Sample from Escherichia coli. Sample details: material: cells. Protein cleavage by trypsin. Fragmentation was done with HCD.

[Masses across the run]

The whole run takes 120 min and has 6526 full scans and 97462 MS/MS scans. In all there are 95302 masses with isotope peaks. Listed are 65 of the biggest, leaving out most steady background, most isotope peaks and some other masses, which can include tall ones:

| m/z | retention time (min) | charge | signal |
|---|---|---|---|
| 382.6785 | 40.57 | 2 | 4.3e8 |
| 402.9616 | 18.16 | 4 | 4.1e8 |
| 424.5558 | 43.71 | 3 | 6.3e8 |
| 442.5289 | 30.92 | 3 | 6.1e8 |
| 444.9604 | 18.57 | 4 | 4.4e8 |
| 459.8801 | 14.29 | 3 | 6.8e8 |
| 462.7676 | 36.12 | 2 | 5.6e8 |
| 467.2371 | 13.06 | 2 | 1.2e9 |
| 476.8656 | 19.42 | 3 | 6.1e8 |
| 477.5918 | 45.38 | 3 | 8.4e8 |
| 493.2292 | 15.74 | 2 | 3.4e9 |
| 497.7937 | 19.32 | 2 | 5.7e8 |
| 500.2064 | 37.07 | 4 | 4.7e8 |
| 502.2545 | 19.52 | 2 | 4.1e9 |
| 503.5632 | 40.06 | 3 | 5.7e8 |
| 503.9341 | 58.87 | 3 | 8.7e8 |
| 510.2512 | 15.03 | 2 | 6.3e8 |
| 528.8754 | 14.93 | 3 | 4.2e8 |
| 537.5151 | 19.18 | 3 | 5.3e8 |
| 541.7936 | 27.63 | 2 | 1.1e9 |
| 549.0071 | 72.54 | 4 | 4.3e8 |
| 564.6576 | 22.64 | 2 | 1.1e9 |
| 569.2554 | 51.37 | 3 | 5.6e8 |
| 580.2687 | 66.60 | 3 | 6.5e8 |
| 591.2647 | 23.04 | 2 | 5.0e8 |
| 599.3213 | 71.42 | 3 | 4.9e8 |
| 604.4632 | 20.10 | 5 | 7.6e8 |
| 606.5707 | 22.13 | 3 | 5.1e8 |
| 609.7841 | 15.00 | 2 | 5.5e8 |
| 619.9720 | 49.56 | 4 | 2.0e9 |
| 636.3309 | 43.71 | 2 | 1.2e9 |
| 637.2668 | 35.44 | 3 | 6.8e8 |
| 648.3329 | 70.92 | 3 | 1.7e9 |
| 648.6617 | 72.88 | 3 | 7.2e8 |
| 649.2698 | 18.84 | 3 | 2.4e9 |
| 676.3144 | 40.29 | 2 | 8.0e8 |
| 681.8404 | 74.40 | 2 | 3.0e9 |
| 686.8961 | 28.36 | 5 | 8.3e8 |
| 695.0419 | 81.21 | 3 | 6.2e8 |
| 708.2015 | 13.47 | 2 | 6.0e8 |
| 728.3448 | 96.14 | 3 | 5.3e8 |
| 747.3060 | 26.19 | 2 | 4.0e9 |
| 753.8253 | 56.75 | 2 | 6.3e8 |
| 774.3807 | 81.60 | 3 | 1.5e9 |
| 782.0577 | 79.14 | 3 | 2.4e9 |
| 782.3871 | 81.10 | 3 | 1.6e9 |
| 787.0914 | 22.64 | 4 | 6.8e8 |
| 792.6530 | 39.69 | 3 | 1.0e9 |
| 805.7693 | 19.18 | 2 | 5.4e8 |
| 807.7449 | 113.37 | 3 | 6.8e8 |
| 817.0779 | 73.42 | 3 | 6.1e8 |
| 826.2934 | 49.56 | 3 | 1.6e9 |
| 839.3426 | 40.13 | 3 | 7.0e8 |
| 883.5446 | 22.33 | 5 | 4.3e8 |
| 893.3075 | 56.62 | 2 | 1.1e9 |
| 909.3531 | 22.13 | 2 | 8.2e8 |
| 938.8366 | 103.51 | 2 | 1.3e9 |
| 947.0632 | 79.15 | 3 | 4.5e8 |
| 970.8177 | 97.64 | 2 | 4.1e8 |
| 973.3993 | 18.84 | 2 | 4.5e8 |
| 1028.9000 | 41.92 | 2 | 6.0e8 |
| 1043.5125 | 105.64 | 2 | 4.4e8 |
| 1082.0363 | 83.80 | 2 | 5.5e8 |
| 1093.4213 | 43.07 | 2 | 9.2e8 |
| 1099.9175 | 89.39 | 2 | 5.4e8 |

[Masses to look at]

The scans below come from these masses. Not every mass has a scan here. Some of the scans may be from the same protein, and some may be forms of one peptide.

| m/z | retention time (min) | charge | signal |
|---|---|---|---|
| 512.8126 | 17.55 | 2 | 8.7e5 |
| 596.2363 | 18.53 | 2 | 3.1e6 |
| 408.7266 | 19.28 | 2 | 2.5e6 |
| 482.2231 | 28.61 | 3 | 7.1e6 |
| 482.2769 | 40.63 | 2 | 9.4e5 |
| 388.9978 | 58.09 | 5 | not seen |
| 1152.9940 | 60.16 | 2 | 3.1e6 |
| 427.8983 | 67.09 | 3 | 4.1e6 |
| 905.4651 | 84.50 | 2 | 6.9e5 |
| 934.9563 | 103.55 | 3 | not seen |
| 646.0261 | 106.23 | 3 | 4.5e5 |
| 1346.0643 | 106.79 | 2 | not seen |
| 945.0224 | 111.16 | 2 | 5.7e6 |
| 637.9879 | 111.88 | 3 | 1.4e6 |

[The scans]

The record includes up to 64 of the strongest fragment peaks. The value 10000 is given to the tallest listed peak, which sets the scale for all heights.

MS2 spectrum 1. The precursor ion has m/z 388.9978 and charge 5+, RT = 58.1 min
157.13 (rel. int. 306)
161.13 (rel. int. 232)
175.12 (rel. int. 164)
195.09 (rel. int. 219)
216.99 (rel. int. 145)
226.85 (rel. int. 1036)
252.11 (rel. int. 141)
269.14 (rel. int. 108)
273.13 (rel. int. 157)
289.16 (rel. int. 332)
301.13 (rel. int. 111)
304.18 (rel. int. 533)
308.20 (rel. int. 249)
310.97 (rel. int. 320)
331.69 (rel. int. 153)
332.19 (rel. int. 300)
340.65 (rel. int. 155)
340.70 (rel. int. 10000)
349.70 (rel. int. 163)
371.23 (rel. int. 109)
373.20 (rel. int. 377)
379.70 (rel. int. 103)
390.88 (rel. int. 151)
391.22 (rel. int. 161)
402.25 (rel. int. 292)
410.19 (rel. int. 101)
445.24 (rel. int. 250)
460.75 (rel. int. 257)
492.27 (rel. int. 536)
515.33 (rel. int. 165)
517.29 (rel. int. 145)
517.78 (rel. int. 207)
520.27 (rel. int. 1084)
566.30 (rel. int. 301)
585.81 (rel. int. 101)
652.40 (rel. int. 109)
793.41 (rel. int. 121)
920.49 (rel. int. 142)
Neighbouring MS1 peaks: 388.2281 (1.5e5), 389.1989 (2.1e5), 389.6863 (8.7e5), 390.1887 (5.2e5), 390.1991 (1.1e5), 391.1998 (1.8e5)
Peak assignments:
| m/z | ion |
|---|---|
| 289.16 | y3 |
| 402.25 | y4 |
| 460.75 | y8(2+) |
| 445.24 | y11(3+) |
| 195.09 | b2 |
| 515.33 | y5 |
| 175.12 | y1 |
| 391.22 | y10(3+) 13C |
| 390.88 | y10(3+) |
| 517.29 | y9(2+) |
| 920.49 | y8 |
| 252.11 | b3 |
| 652.40 | y6 |
| 585.81 | y10(2+) |
Peptide call: HGGQEVYHIHMHLLGGR
Reliability: fairly confident
Source protein: Purine nucleoside phosphoramidase (hinT, P0ACE8)

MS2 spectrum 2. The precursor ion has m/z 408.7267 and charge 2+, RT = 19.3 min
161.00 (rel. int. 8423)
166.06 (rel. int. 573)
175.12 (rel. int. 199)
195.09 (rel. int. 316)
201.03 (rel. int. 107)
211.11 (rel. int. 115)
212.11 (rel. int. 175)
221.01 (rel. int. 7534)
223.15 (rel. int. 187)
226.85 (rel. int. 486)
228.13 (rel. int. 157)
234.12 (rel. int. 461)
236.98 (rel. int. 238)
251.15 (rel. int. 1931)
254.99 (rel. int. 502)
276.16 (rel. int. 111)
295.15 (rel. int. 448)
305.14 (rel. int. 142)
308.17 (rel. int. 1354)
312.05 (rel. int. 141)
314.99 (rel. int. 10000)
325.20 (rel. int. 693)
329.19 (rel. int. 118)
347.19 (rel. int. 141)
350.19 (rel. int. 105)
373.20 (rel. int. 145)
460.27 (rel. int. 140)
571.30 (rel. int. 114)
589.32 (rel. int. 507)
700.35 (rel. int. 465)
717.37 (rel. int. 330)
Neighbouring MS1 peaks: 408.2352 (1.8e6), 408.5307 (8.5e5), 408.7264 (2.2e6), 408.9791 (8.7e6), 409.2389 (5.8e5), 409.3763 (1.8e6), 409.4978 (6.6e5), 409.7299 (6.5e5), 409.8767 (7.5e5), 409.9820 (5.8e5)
Peak assignments:
| m/z | ion |
|---|---|
| 589.32 | y5 |
| 700.35 | y6-NH3 |
| 717.37 | y6 |
| 228.13 | b2 |
| 347.19 | y3 |
| 460.27 | y4 |
| 211.11 | b2-NH3 |
| 571.30 | y5-H2O |
| 276.16 | y2 |
| 350.19 | y6-H2O(2+) |
Peptide call: VQELAEK
Reliability: fairly confident
Source protein: Proline--tRNA ligase (proS, P16659)

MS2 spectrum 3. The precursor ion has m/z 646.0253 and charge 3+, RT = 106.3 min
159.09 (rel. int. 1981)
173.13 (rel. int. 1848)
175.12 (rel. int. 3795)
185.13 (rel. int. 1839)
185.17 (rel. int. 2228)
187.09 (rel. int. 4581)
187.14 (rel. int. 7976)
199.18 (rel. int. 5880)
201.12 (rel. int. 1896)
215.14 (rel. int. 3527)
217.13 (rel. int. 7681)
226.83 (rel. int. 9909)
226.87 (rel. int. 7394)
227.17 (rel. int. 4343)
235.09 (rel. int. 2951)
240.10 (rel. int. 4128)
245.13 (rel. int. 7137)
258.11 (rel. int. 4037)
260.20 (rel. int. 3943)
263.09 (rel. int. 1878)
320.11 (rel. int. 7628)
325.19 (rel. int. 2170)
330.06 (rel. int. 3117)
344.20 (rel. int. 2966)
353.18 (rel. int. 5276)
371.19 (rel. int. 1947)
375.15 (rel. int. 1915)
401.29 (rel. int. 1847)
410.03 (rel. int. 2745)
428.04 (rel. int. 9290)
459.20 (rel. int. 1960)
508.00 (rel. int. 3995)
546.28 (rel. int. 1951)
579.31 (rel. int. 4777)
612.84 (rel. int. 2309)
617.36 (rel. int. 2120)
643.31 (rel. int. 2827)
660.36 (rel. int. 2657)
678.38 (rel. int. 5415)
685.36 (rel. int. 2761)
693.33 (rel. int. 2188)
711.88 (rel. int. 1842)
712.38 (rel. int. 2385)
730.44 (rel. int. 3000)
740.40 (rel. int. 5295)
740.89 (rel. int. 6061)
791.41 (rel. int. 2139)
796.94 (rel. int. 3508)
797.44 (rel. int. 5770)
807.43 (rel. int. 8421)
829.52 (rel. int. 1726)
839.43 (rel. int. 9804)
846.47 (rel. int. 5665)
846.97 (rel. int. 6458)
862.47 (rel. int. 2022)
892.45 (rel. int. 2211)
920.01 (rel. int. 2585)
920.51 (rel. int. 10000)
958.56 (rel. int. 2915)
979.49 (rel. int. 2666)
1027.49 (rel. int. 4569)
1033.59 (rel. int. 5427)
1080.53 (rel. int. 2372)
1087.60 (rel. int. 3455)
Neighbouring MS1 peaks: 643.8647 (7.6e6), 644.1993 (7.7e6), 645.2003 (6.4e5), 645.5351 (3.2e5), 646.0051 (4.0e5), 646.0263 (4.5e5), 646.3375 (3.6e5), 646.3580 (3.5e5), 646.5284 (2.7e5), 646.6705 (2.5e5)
Peak assignments:
| m/z | ion |
|---|---|
| 217.13 | a2 |
| 245.13 | b2 |
| 846.97 | y15(2+) 13C |
| 740.89 | y13(2+) 13C |
| 797.44 | y14(2+) 13C |
| 846.47 | y15(2+) |
| 740.40 | y13(2+) |
| 175.12 | y1 |
| 796.94 | y14(2+) |
| 1087.60 | y9 |
| 730.44 | y6 |
| 344.20 | b3 |
| 958.56 | y8 |
| 660.36 | b12(2+) |
| 920.01 | y16(2+) |
| 712.38 | y12(2+) 13C |
| 612.84 | y10(2+) |
| 617.36 | y5 |
| 401.29 | y3 |
| 711.88 | y12(2+) |
| 829.52 | y7 |
Peptide call: PFVLGPTHEEVITDLIR
Reliability: confident
Source protein: Proline--tRNA ligase (proS, P16659)

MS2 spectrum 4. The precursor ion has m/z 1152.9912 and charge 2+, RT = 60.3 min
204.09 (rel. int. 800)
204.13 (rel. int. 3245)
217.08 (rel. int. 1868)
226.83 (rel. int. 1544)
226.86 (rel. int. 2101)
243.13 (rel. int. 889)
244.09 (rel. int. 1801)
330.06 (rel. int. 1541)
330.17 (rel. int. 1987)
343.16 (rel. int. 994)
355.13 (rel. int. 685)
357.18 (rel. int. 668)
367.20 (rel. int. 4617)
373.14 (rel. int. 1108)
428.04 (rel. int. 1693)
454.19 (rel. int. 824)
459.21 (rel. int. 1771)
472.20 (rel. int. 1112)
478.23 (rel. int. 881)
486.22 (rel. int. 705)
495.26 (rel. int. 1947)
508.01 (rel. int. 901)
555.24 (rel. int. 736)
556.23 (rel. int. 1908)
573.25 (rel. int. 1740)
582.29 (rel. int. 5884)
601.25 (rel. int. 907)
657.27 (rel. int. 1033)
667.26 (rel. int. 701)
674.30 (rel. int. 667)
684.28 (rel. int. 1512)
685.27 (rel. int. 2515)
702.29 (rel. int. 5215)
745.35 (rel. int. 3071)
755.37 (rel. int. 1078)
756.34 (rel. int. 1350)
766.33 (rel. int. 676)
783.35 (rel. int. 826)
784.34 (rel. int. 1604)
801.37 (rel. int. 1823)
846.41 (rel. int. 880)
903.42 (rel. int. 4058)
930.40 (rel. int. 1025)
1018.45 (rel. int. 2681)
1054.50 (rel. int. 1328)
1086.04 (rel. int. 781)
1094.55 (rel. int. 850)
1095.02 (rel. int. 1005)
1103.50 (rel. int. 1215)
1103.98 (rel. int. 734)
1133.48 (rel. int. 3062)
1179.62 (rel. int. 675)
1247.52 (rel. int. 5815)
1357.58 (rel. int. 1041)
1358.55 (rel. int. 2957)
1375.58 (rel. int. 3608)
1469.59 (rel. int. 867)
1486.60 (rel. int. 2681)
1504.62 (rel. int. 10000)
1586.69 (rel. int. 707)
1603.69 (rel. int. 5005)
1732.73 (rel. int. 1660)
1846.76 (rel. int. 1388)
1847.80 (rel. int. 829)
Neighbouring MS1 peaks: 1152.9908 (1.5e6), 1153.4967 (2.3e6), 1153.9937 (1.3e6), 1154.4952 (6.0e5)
Peak assignments:
| m/z | ion |
|---|---|
| 1504.62 | y13 |
| 582.29 | y5 |
| 1247.52 | y11 |
| 702.29 | b6 |
| 1603.69 | y14 |
| 367.20 | y3 |
| 903.42 | y8 |
| 1375.58 | y12 |
| 204.13 | y2 |
| 745.35 | y6 |
| 1133.48 | y10 |
| 1358.55 | y12-NH3 |
| 1018.45 | y9 |
| 1486.60 | y13-H2O |
| 685.27 | b6-NH3 |
| 330.17 | b3 |
| 495.26 | y4 |
| 556.23 | b5-NH3 |
| 217.08 | b2 |
| 801.37 | b7 |
| 244.09 | EN internal |
| 459.21 | b4 |
| 573.25 | b5 |
| 1732.73 | y15 |
| 784.34 | b7-NH3 |
| 684.28 | b6-H2O |
| 1846.76 | y16 |
| 472.20 | DIEN internal |
| 373.14 | ENE internal |
| 930.40 | b8 |
| 343.16 | NEV internal |
| 243.13 | IE internal |
| 478.23 | y4-NH3 |
| 783.35 | b7-H2O |
| 555.24 | b5-H2O |
| 486.22 | IENE internal |
| 355.13 | ENE-H2O internal |
| 357.18 | IEN internal |
| 674.30 | a6 |
Peptide call: TDIENEVEQNDDGTYSQYGK
Reliability: confident
Source protein: Catecholate siderophore receptor Fiu (fiu, Q8X7W7)

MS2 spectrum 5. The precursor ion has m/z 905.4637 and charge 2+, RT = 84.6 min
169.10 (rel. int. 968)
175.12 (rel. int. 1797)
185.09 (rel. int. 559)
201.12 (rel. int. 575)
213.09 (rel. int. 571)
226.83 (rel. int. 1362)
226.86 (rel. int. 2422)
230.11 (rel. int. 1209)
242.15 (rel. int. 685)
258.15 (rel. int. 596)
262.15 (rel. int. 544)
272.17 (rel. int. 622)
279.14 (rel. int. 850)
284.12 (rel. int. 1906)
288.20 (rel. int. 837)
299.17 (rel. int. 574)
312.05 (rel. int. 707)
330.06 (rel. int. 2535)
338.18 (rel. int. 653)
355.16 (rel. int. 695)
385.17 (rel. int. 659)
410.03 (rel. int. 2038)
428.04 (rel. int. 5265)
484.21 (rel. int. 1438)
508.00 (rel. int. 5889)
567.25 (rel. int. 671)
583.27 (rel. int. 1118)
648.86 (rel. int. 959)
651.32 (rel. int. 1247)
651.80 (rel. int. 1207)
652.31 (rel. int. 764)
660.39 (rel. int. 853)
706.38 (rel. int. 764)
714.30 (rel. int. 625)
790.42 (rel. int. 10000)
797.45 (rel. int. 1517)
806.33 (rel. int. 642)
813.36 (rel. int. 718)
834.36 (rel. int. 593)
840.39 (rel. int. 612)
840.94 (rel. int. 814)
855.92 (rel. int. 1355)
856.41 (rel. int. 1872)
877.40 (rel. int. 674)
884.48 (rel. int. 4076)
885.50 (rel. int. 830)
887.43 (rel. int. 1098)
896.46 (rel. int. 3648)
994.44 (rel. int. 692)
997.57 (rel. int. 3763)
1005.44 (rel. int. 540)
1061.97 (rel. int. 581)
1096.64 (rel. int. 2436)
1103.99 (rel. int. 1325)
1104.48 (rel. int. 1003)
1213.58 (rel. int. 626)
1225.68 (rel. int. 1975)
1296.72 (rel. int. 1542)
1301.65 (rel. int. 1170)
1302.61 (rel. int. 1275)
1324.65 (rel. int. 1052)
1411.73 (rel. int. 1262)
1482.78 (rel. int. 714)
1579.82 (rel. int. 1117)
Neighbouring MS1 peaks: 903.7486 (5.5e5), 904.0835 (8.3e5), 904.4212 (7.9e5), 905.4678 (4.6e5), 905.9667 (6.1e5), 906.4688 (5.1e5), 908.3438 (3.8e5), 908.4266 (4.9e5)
Peak assignments:
| m/z | ion |
|---|---|
| 790.42 | y14(2+) |
| 884.48 | y7 |
| 997.57 | y8 |
| 896.46 | parent-H2O(2+) |
| 1096.64 | y9 |
| 1225.68 | y10 |
| 284.12 | PAD internal |
| 175.12 | y1 |
| 1296.72 | y11 |
| 797.45 | y6 |
| 484.21 | PADAE internal |
| 1411.73 | y12 |
| 583.27 | PADAEV internal |
| 1579.82 | y14 |
| 169.10 | PA internal |
| 648.86 | y11(2+) |
| 660.39 | y5 |
| 288.20 | y2 |
| 840.94 | y15(2+) |
| 706.38 | y12(2+) |
| 813.36 | b8 |
| 1482.78 | y13 |
| 355.16 | PADA internal |
| 242.15 | QL internal |
| 567.25 | b6-H2O |
| 385.17 | TPAD internal |
| 338.18 | ISH internal |
| 714.30 | b7 |
| 201.12 | IS internal |
| 213.09 | b2-H2O |
Peptide call: ETPADAEVISHQLMLR
Reliability: confident
Source protein: Proline--tRNA ligase (proS, P16659)

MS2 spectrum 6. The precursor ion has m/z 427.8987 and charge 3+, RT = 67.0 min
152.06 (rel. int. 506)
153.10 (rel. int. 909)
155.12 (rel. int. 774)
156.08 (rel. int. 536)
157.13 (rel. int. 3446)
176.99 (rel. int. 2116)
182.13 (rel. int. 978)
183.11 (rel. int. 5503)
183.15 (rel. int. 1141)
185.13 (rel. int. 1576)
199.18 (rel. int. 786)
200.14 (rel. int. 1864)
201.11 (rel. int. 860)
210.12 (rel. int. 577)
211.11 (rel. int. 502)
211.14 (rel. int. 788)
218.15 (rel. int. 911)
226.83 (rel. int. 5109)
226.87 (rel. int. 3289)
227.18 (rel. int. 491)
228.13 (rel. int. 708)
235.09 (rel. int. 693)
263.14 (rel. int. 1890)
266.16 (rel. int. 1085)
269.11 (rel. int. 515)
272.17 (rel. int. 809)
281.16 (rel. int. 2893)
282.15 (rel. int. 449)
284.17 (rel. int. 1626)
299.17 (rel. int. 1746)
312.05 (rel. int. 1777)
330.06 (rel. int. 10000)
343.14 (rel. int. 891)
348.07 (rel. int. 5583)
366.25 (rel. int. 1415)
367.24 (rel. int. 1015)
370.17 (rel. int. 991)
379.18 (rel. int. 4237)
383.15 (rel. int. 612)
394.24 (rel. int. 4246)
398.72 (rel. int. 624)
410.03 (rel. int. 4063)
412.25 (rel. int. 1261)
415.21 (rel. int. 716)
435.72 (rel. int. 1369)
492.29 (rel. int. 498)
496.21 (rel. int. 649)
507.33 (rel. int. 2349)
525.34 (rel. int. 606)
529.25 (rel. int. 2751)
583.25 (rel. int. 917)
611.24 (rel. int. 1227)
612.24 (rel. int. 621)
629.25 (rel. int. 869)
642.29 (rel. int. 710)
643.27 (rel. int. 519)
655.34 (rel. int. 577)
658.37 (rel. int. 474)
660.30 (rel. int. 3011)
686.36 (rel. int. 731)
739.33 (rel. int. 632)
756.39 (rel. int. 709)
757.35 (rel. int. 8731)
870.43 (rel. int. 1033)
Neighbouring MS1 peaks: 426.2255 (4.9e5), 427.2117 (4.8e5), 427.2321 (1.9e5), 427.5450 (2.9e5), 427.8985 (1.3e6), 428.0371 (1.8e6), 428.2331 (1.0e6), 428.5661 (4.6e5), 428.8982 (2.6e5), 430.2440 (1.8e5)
Peak assignments:
| m/z | ion |
|---|---|
| 757.35 | y6 |
| 394.24 | b4-H2O |
| 379.18 | y6(2+) |
| 660.30 | y5 |
| 281.16 | b3-H2O |
| 529.25 | y4 |
| 507.33 | b5-H2O |
| 200.14 | a2 |
| 299.17 | b3 |
| 284.17 | y2 |
| 435.72 | y7(2+) |
| 412.25 | b4 |
| 611.24 | PMNMH internal |
| 266.16 | y2-H2O |
| 870.43 | y7 |
| 343.14 | PMN internal |
| 415.21 | y3 |
| 228.13 | b2 |
| 525.34 | b5 |
| 210.12 | b2-H2O |
| 643.27 | y5-NH3 |
| 211.11 | b2-NH3 |
| 282.15 | b3-NH3 |
Peptide call: QVAILPMNMHK
Reliability: confident
Source protein: Proline--tRNA ligase (proS, P16659)

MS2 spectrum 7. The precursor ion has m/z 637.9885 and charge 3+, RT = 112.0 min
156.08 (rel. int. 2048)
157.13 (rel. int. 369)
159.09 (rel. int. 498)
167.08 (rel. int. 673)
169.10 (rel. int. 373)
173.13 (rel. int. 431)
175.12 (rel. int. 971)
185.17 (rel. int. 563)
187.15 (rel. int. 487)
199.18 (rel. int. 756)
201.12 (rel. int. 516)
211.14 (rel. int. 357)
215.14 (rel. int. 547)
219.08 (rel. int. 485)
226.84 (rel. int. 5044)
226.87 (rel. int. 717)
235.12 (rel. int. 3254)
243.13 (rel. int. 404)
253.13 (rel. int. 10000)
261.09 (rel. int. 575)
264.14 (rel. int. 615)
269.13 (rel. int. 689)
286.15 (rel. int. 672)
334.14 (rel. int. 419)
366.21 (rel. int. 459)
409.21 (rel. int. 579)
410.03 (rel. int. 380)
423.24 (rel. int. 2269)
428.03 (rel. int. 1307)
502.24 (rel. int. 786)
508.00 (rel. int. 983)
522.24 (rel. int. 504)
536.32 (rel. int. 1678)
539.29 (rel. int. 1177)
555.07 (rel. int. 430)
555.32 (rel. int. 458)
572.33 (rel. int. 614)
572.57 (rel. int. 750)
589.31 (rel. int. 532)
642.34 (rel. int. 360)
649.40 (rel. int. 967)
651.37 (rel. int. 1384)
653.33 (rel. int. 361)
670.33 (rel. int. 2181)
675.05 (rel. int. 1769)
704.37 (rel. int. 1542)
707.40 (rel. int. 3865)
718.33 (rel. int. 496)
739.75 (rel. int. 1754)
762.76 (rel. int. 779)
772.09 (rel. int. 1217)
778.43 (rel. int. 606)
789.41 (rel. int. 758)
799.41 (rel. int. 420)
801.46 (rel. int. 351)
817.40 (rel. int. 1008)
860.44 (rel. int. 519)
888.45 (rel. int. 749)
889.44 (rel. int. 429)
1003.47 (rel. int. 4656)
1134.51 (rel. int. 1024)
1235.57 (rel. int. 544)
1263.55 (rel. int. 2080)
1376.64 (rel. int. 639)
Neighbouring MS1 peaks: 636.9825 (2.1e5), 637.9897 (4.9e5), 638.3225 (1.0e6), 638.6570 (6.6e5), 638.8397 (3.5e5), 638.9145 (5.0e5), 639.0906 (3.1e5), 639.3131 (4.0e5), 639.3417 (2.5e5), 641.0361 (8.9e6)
Peak assignments:
| m/z | ion |
|---|---|
| 253.13 | y2 |
| 1003.47 | b9 |
| 235.12 | y2-H2O |
| 423.24 | y4 |
| 670.33 | b6 |
| 1263.55 | b11 |
| 156.08 | y1 |
| 536.32 | y5 |
| 539.29 | b5 |
| 1134.51 | b10 |
| 817.40 | b7 |
| 649.40 | y6 |
| 502.24 | b9(2+) |
| 789.41 | a7 |
| 888.45 | b8 |
| 269.13 | b2-NH3 |
| 286.15 | b2 |
| 1376.64 | b12 |
| 409.21 | b7(2+) |
| 261.09 | ME internal |
| 215.14 | EL-CO internal |
| 860.44 | a8 |
| 366.21 | y3 |
| 334.14 | FAD internal |
| 243.13 | EL internal |
| 642.34 | a6 |
| 211.14 | IP internal |
Peptide call: ERPGVMFADMELIGIPH
Reliability: confident
Source protein: Proline--tRNA ligase (proS, P16659)

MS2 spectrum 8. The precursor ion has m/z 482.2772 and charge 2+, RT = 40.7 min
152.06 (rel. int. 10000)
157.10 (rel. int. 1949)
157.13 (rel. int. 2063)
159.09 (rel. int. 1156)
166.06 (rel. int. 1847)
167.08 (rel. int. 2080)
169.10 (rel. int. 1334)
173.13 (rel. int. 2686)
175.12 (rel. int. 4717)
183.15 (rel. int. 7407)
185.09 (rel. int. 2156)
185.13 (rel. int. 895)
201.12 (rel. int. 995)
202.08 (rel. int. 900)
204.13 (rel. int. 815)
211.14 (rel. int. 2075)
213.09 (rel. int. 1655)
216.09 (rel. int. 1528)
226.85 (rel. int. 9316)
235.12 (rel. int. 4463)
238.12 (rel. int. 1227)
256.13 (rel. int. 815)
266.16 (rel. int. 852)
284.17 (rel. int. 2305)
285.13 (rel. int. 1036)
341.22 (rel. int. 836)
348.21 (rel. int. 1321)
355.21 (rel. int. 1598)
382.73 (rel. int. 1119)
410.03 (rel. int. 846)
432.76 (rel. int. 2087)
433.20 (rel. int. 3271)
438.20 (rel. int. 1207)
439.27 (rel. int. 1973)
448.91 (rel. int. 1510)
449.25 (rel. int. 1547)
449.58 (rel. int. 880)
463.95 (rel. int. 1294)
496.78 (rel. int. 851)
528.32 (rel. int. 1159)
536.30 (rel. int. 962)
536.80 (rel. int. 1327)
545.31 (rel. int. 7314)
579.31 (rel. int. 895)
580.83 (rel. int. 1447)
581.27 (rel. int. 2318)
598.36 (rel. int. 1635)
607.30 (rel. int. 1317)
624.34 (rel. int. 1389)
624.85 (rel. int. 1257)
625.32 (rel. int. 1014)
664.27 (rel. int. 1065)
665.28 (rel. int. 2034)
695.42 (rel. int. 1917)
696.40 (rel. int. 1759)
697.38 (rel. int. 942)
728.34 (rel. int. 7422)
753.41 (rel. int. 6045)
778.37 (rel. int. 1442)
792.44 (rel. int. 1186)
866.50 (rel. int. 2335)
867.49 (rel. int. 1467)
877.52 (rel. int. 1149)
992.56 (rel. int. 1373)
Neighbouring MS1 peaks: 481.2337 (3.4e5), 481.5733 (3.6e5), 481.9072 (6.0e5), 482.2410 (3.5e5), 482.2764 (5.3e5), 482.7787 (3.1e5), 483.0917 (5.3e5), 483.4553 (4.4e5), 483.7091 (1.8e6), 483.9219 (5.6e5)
Peak assignments:
| m/z | ion |
|---|---|
| 183.15 | a2 |
| 753.41 | y7 |
| 866.50 | y8 |
| 284.17 | y2 |
| 211.14 | b2 |
| 355.21 | y3 |
| 266.16 | y2-H2O |
Peptide call: PLGPMLAHK
Reliability: leaning
Source protein: Purine nucleoside phosphoramidase (hinT, P0ACE8), if the peptide is right

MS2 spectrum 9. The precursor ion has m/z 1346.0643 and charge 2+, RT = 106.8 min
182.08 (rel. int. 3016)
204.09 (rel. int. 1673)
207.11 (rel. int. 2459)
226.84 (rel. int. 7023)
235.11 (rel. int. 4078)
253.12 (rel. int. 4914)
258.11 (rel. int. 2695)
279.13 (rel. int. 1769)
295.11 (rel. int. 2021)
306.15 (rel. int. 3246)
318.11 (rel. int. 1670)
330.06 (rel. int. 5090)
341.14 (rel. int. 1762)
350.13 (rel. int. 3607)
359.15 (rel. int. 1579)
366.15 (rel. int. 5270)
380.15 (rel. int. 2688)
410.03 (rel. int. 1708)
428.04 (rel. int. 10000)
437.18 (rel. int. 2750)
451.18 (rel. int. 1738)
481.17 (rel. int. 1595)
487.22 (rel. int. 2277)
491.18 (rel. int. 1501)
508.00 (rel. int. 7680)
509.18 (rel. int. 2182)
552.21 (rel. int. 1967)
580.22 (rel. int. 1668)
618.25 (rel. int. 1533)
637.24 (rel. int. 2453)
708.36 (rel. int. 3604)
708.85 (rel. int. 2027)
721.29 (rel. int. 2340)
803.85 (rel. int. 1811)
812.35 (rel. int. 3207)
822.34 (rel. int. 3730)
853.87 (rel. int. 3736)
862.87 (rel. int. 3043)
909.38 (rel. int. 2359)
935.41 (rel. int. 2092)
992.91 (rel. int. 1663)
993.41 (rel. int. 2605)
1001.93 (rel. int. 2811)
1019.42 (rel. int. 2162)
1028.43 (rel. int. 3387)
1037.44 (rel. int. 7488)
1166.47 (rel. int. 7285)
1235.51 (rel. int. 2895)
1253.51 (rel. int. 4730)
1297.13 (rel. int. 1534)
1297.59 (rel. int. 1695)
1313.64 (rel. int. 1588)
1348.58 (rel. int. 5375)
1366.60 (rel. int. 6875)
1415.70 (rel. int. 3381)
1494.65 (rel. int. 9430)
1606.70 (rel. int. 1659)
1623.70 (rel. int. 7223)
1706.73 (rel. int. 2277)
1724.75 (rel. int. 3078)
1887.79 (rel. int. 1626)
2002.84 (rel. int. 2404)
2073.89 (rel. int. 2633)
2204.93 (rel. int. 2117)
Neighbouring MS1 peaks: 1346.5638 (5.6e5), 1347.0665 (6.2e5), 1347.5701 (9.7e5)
Peak assignments:
| m/z | ion |
|---|---|
| 1494.65 | b13 |
| 1037.44 | b9 |
| 1166.47 | b10 |
| 1623.70 | b14 |
| 1366.60 | b12 |
| 1348.58 | b12-H2O |
| 366.15 | AMY internal |
| 253.12 | y2 |
| 1253.51 | b11 |
| 235.11 | y2-H2O |
| 853.87 | b15-H2O(2+) |
| 822.34 | b7 |
| 350.13 | b3 |
| 1028.43 | b18-H2O(2+) |
| 306.15 | y3-H2O |
| 812.35 | b14(2+) |
| 1724.75 | b15 |
| 862.87 | b15(2+) |
| 182.08 | y1 |
| 1235.51 | b11-H2O |
| 1001.93 | b17(2+) |
| 437.18 | AMYA internal |
| 258.11 | QE internal |
| 380.15 | TYD internal |
| 2073.89 | b18 |
| 993.41 | b17-NH3(2+) |
| 2002.84 | b17 |
| 909.38 | b8 |
| 721.29 | b6 |
| 487.22 | y4 |
| 1706.73 | b15-H2O |
| 1019.42 | b9-H2O |
| 2204.93 | b19 |
| 935.41 | b16-H2O(2+) |
| 295.11 | MY internal |
| 803.85 | b14-NH3(2+) |
| 341.14 | QET-H2O internal |
| 451.18 | TYDA internal |
| 318.11 | DAM internal |
| 992.91 | b17-H2O(2+) |
| 1887.79 | b16 |
| 481.17 | YDAM internal |
| 359.15 | QET internal |
| 618.25 | y5 |
Peptide call: DAYSFHTSQESLQETYDAMYAAY
Reliability: confident
Source protein: Proline--tRNA ligase (proS, P16659)

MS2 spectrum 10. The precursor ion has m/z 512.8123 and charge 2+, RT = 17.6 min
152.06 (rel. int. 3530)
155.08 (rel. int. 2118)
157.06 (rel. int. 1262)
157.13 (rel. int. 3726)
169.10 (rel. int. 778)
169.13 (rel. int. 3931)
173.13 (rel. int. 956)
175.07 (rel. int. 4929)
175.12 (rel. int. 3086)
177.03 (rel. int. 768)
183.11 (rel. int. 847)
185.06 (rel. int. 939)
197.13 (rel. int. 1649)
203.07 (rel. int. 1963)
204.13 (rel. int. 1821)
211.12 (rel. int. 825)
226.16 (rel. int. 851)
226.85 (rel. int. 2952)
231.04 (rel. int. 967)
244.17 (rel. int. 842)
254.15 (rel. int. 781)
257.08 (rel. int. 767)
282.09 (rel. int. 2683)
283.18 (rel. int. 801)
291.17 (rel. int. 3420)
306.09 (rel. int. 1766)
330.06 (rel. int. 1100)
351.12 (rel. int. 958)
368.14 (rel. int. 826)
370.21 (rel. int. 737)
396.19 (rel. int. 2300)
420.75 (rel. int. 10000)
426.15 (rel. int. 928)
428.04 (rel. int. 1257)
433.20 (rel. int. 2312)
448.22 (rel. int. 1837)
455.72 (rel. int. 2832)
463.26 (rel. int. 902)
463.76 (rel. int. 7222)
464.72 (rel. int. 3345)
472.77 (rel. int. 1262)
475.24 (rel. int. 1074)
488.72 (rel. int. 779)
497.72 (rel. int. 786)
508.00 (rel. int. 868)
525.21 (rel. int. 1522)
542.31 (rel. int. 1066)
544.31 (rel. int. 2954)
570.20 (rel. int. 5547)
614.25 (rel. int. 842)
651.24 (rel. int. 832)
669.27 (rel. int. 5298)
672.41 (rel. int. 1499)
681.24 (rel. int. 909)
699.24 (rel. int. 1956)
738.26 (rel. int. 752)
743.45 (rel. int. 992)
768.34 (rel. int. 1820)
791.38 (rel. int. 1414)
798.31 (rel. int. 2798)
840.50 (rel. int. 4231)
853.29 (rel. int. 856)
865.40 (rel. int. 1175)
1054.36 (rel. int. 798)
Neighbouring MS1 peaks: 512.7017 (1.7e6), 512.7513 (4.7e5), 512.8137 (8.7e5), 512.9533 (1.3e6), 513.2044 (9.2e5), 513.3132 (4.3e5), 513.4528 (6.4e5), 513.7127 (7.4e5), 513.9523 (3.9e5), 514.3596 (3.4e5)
Peak assignments:
| m/z | ion |
|---|---|
| 420.75 | y8(2+) |
| 840.50 | y8 |
| 157.13 | a2 |
| 544.31 | y5 |
| 672.41 | y6 |
| 743.45 | y7 |
Peptide call: AIPAKPQATK
Reliability: fairly confident

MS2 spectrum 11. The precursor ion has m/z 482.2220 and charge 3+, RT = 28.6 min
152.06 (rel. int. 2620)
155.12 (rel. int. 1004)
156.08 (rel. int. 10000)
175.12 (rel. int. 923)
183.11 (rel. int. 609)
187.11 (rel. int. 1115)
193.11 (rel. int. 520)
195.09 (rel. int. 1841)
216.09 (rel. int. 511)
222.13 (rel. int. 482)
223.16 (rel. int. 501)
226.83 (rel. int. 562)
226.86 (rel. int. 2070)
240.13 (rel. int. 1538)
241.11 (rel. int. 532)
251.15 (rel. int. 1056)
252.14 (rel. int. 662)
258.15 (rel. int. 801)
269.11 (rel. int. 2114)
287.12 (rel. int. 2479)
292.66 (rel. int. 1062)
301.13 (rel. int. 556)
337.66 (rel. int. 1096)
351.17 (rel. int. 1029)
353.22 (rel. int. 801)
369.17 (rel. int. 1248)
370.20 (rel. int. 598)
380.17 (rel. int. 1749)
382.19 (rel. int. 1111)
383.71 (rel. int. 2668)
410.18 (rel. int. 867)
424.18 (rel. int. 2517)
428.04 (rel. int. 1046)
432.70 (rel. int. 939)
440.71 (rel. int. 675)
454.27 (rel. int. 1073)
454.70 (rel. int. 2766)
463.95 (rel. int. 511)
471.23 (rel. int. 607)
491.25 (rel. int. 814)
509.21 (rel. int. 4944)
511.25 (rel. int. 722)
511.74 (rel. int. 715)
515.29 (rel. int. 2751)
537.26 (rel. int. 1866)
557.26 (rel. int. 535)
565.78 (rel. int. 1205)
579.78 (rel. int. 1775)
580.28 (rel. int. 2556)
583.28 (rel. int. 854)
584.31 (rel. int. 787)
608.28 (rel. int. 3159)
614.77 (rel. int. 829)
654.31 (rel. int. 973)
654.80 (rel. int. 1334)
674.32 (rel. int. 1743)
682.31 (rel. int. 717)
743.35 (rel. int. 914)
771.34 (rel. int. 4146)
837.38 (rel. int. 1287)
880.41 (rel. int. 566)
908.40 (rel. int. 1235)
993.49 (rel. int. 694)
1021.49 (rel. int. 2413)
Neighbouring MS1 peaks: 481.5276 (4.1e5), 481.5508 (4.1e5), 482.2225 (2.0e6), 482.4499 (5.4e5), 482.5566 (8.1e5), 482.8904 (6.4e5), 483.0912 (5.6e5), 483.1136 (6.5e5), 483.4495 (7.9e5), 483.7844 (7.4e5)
Relative to scan 1, the neutral mass is about 496.31 Da lighter. The peaks in common include that scan's b2. Shifted by that mass, divided by the ion's charge: scan 1's y8 to 424.18 (y3 here), y10(2+) to 337.66 (y5(2+) here).
Peak assignments:
| m/z | ion |
|---|---|
| 156.08 | y1 |
| 509.21 | b5 |
| 771.34 | b7 |
| 608.28 | b6 |
| 454.70 | b8(2+) |
| 580.28 | a6 |
| 424.18 | y3 |
| 287.12 | y2 |
| 1021.49 | b9 |
| 269.11 | y2-H2O |
| 537.26 | y4 |
| 195.09 | b2 |
| 579.78 | b10(2+) |
| 380.17 | b4 |
| 674.32 | y5 |
| 654.80 | y11(2+) 13C |
| 837.38 | y6 |
| 908.40 | b8 |
| 382.19 | IHM internal |
| 337.66 | y5(2+) |
| 251.15 | HI internal |
| 654.31 | y11(2+) |
| 743.35 | a7 |
| 511.25 | b9(2+) |
| 993.49 | a9 |
| 880.41 | a8 |
| 301.13 | YH internal |
| 223.16 | HI-CO internal |
Peptide call: HGGQEVYHIHMH
Reliability: confident
Source protein: Purine nucleoside phosphoramidase (hinT, P0ACE8)

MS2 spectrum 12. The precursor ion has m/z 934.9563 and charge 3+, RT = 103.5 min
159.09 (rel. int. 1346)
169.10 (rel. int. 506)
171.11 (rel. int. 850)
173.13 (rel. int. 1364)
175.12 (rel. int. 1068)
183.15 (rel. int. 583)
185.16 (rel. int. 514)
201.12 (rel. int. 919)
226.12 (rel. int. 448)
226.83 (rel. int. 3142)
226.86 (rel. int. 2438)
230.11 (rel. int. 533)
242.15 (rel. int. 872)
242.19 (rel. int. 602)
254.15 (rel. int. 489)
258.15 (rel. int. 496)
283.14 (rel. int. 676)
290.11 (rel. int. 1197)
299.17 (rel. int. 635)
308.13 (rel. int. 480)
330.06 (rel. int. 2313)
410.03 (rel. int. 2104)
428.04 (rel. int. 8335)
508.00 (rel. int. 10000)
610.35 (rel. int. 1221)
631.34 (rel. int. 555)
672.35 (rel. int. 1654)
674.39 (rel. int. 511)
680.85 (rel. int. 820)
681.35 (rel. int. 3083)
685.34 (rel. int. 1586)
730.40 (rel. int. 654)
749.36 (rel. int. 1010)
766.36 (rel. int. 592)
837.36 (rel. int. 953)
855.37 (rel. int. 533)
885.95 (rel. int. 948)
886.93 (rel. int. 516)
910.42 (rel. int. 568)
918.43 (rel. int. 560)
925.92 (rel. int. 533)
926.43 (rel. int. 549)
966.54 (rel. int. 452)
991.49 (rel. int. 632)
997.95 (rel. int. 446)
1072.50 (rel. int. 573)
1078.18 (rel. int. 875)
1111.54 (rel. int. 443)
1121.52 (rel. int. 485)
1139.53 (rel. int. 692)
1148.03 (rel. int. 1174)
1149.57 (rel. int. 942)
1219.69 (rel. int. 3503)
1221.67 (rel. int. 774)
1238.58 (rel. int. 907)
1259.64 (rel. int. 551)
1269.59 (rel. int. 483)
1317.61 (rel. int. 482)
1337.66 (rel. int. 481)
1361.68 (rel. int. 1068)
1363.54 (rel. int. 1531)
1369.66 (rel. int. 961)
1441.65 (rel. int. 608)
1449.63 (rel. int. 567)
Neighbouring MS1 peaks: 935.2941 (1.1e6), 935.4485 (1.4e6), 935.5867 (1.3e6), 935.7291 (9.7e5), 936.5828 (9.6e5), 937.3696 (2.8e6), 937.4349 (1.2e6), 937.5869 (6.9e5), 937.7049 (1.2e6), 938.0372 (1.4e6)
Peak assignments: no assignments
Peptide call: not identified

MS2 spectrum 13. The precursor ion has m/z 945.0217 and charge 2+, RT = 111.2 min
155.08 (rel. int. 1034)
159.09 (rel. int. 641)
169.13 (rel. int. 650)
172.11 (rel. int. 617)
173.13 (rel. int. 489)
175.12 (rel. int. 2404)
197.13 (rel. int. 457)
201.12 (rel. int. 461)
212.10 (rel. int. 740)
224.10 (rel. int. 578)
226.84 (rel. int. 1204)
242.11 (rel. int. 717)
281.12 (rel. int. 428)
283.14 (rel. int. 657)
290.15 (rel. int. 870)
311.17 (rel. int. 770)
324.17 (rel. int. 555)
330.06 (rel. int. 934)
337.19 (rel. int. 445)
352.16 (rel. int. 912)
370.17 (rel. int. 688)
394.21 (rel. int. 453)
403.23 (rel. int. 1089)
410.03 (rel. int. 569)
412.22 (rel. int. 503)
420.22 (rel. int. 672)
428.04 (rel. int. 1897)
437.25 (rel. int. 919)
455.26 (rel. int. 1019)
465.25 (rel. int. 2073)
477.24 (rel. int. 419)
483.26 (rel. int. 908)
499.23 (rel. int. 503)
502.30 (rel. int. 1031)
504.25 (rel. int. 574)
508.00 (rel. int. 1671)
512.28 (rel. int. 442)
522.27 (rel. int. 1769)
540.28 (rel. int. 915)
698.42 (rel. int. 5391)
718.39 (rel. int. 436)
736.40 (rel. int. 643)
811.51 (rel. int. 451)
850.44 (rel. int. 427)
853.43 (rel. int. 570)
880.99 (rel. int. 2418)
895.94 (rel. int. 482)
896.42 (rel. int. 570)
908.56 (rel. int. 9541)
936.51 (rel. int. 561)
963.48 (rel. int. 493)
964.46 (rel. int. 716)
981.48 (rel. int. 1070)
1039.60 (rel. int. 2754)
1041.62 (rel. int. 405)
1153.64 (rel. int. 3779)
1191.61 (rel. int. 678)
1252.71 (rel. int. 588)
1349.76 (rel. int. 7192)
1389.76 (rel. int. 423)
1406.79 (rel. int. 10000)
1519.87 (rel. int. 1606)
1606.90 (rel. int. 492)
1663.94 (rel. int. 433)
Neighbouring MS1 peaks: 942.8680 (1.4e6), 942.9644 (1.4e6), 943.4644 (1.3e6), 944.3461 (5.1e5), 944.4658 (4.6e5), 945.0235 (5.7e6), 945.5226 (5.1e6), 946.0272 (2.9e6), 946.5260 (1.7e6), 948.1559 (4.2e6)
Peak assignments:
| m/z | ion |
|---|---|
| 1406.79 | y13 |
| 908.56 | y8 |
| 1349.76 | y12 |
| 698.42 | y6 |
| 1153.64 | y10 |
| 1039.60 | y9 |
| 880.99 | y17(2+) |
| 175.12 | y1 |
| 465.25 | b6-H2O |
| 522.27 | b7-H2O |
| 1519.87 | y14 |
| 403.23 | y3 |
| 981.48 | b11 |
| 155.08 | GP internal |
| 502.30 | y4 |
| 455.26 | a6 |
| 540.28 | b7 |
| 352.16 | b5-H2O |
| 483.26 | b6 |
| 290.15 | y2 |
| 311.17 | PVN internal |
| 212.10 | GPG internal |
| 242.11 | PGS internal |
| 964.46 | b11-NH3 |
| 370.17 | b5 |
| 1191.61 | b13 |
| 283.14 | b4 |
| 169.13 | PV-CO internal |
| 736.40 | b9 |
| 1252.71 | y11 |
| 224.10 | PGS-H2O internal |
| 936.51 | parent-NH3(2+) |
| 412.22 | PGSLG internal |
| 963.48 | b11-H2O |
| 1606.90 | y15 |
| 173.13 | SL-CO internal |
| 201.12 | SL internal |
| 197.13 | PV internal |
| 512.28 | a7 |
| 718.39 | b9-H2O |
| 850.44 | b10 |
| 1389.76 | y13-NH3 |
Peptide call: AGPGSLGPVNMPIPVVIDR
Reliability: confident
Source protein: Proline--tRNA ligase (proS, P16659)

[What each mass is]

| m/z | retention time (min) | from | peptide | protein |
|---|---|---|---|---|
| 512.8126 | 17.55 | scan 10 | AIPAKPQATK | - |
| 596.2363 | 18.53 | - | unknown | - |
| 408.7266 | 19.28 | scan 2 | VQELAEK | proS |
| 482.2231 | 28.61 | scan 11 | HGGQEVYHIHMH | hinT |
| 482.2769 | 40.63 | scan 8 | PLGPMLAHK (uncertain) | hinT, if the peptide is right |
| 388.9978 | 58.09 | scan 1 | HGGQEVYHIHMHLLGGR | hinT |
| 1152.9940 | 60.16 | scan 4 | TDIENEVEQNDDGTYSQYGK | fiu |
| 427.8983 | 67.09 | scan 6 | QVAILPMNMHK | proS |
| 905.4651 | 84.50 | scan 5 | ETPADAEVISHQLMLR | proS |
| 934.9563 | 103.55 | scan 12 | unknown | - |
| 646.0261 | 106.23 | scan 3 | PFVLGPTHEEVITDLIR | proS |
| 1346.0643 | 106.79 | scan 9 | DAYSFHTSQESLQETYDAMYAAY | proS |
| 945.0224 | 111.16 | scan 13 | AGPGSLGPVNMPIPVVIDR | proS |
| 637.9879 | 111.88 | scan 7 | ERPGVMFADMELIGIPH | proS |

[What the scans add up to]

- Scans 1 and 11: 2 peptides of Purine nucleoside phosphoramidase (hinT, P0ACE8). These scans cover residues 92-108 of its 119 residues. Scan 8 may belong here too.
- Scans 2, 3, 5, 6, 7, 9 and 13: 7 peptides of Proline--tRNA ligase (proS, P16659). These scans cover residues 13-28, 103-119, 159-181, 333-351, 475-485, 489-495 and 514-530 of its 572 residues.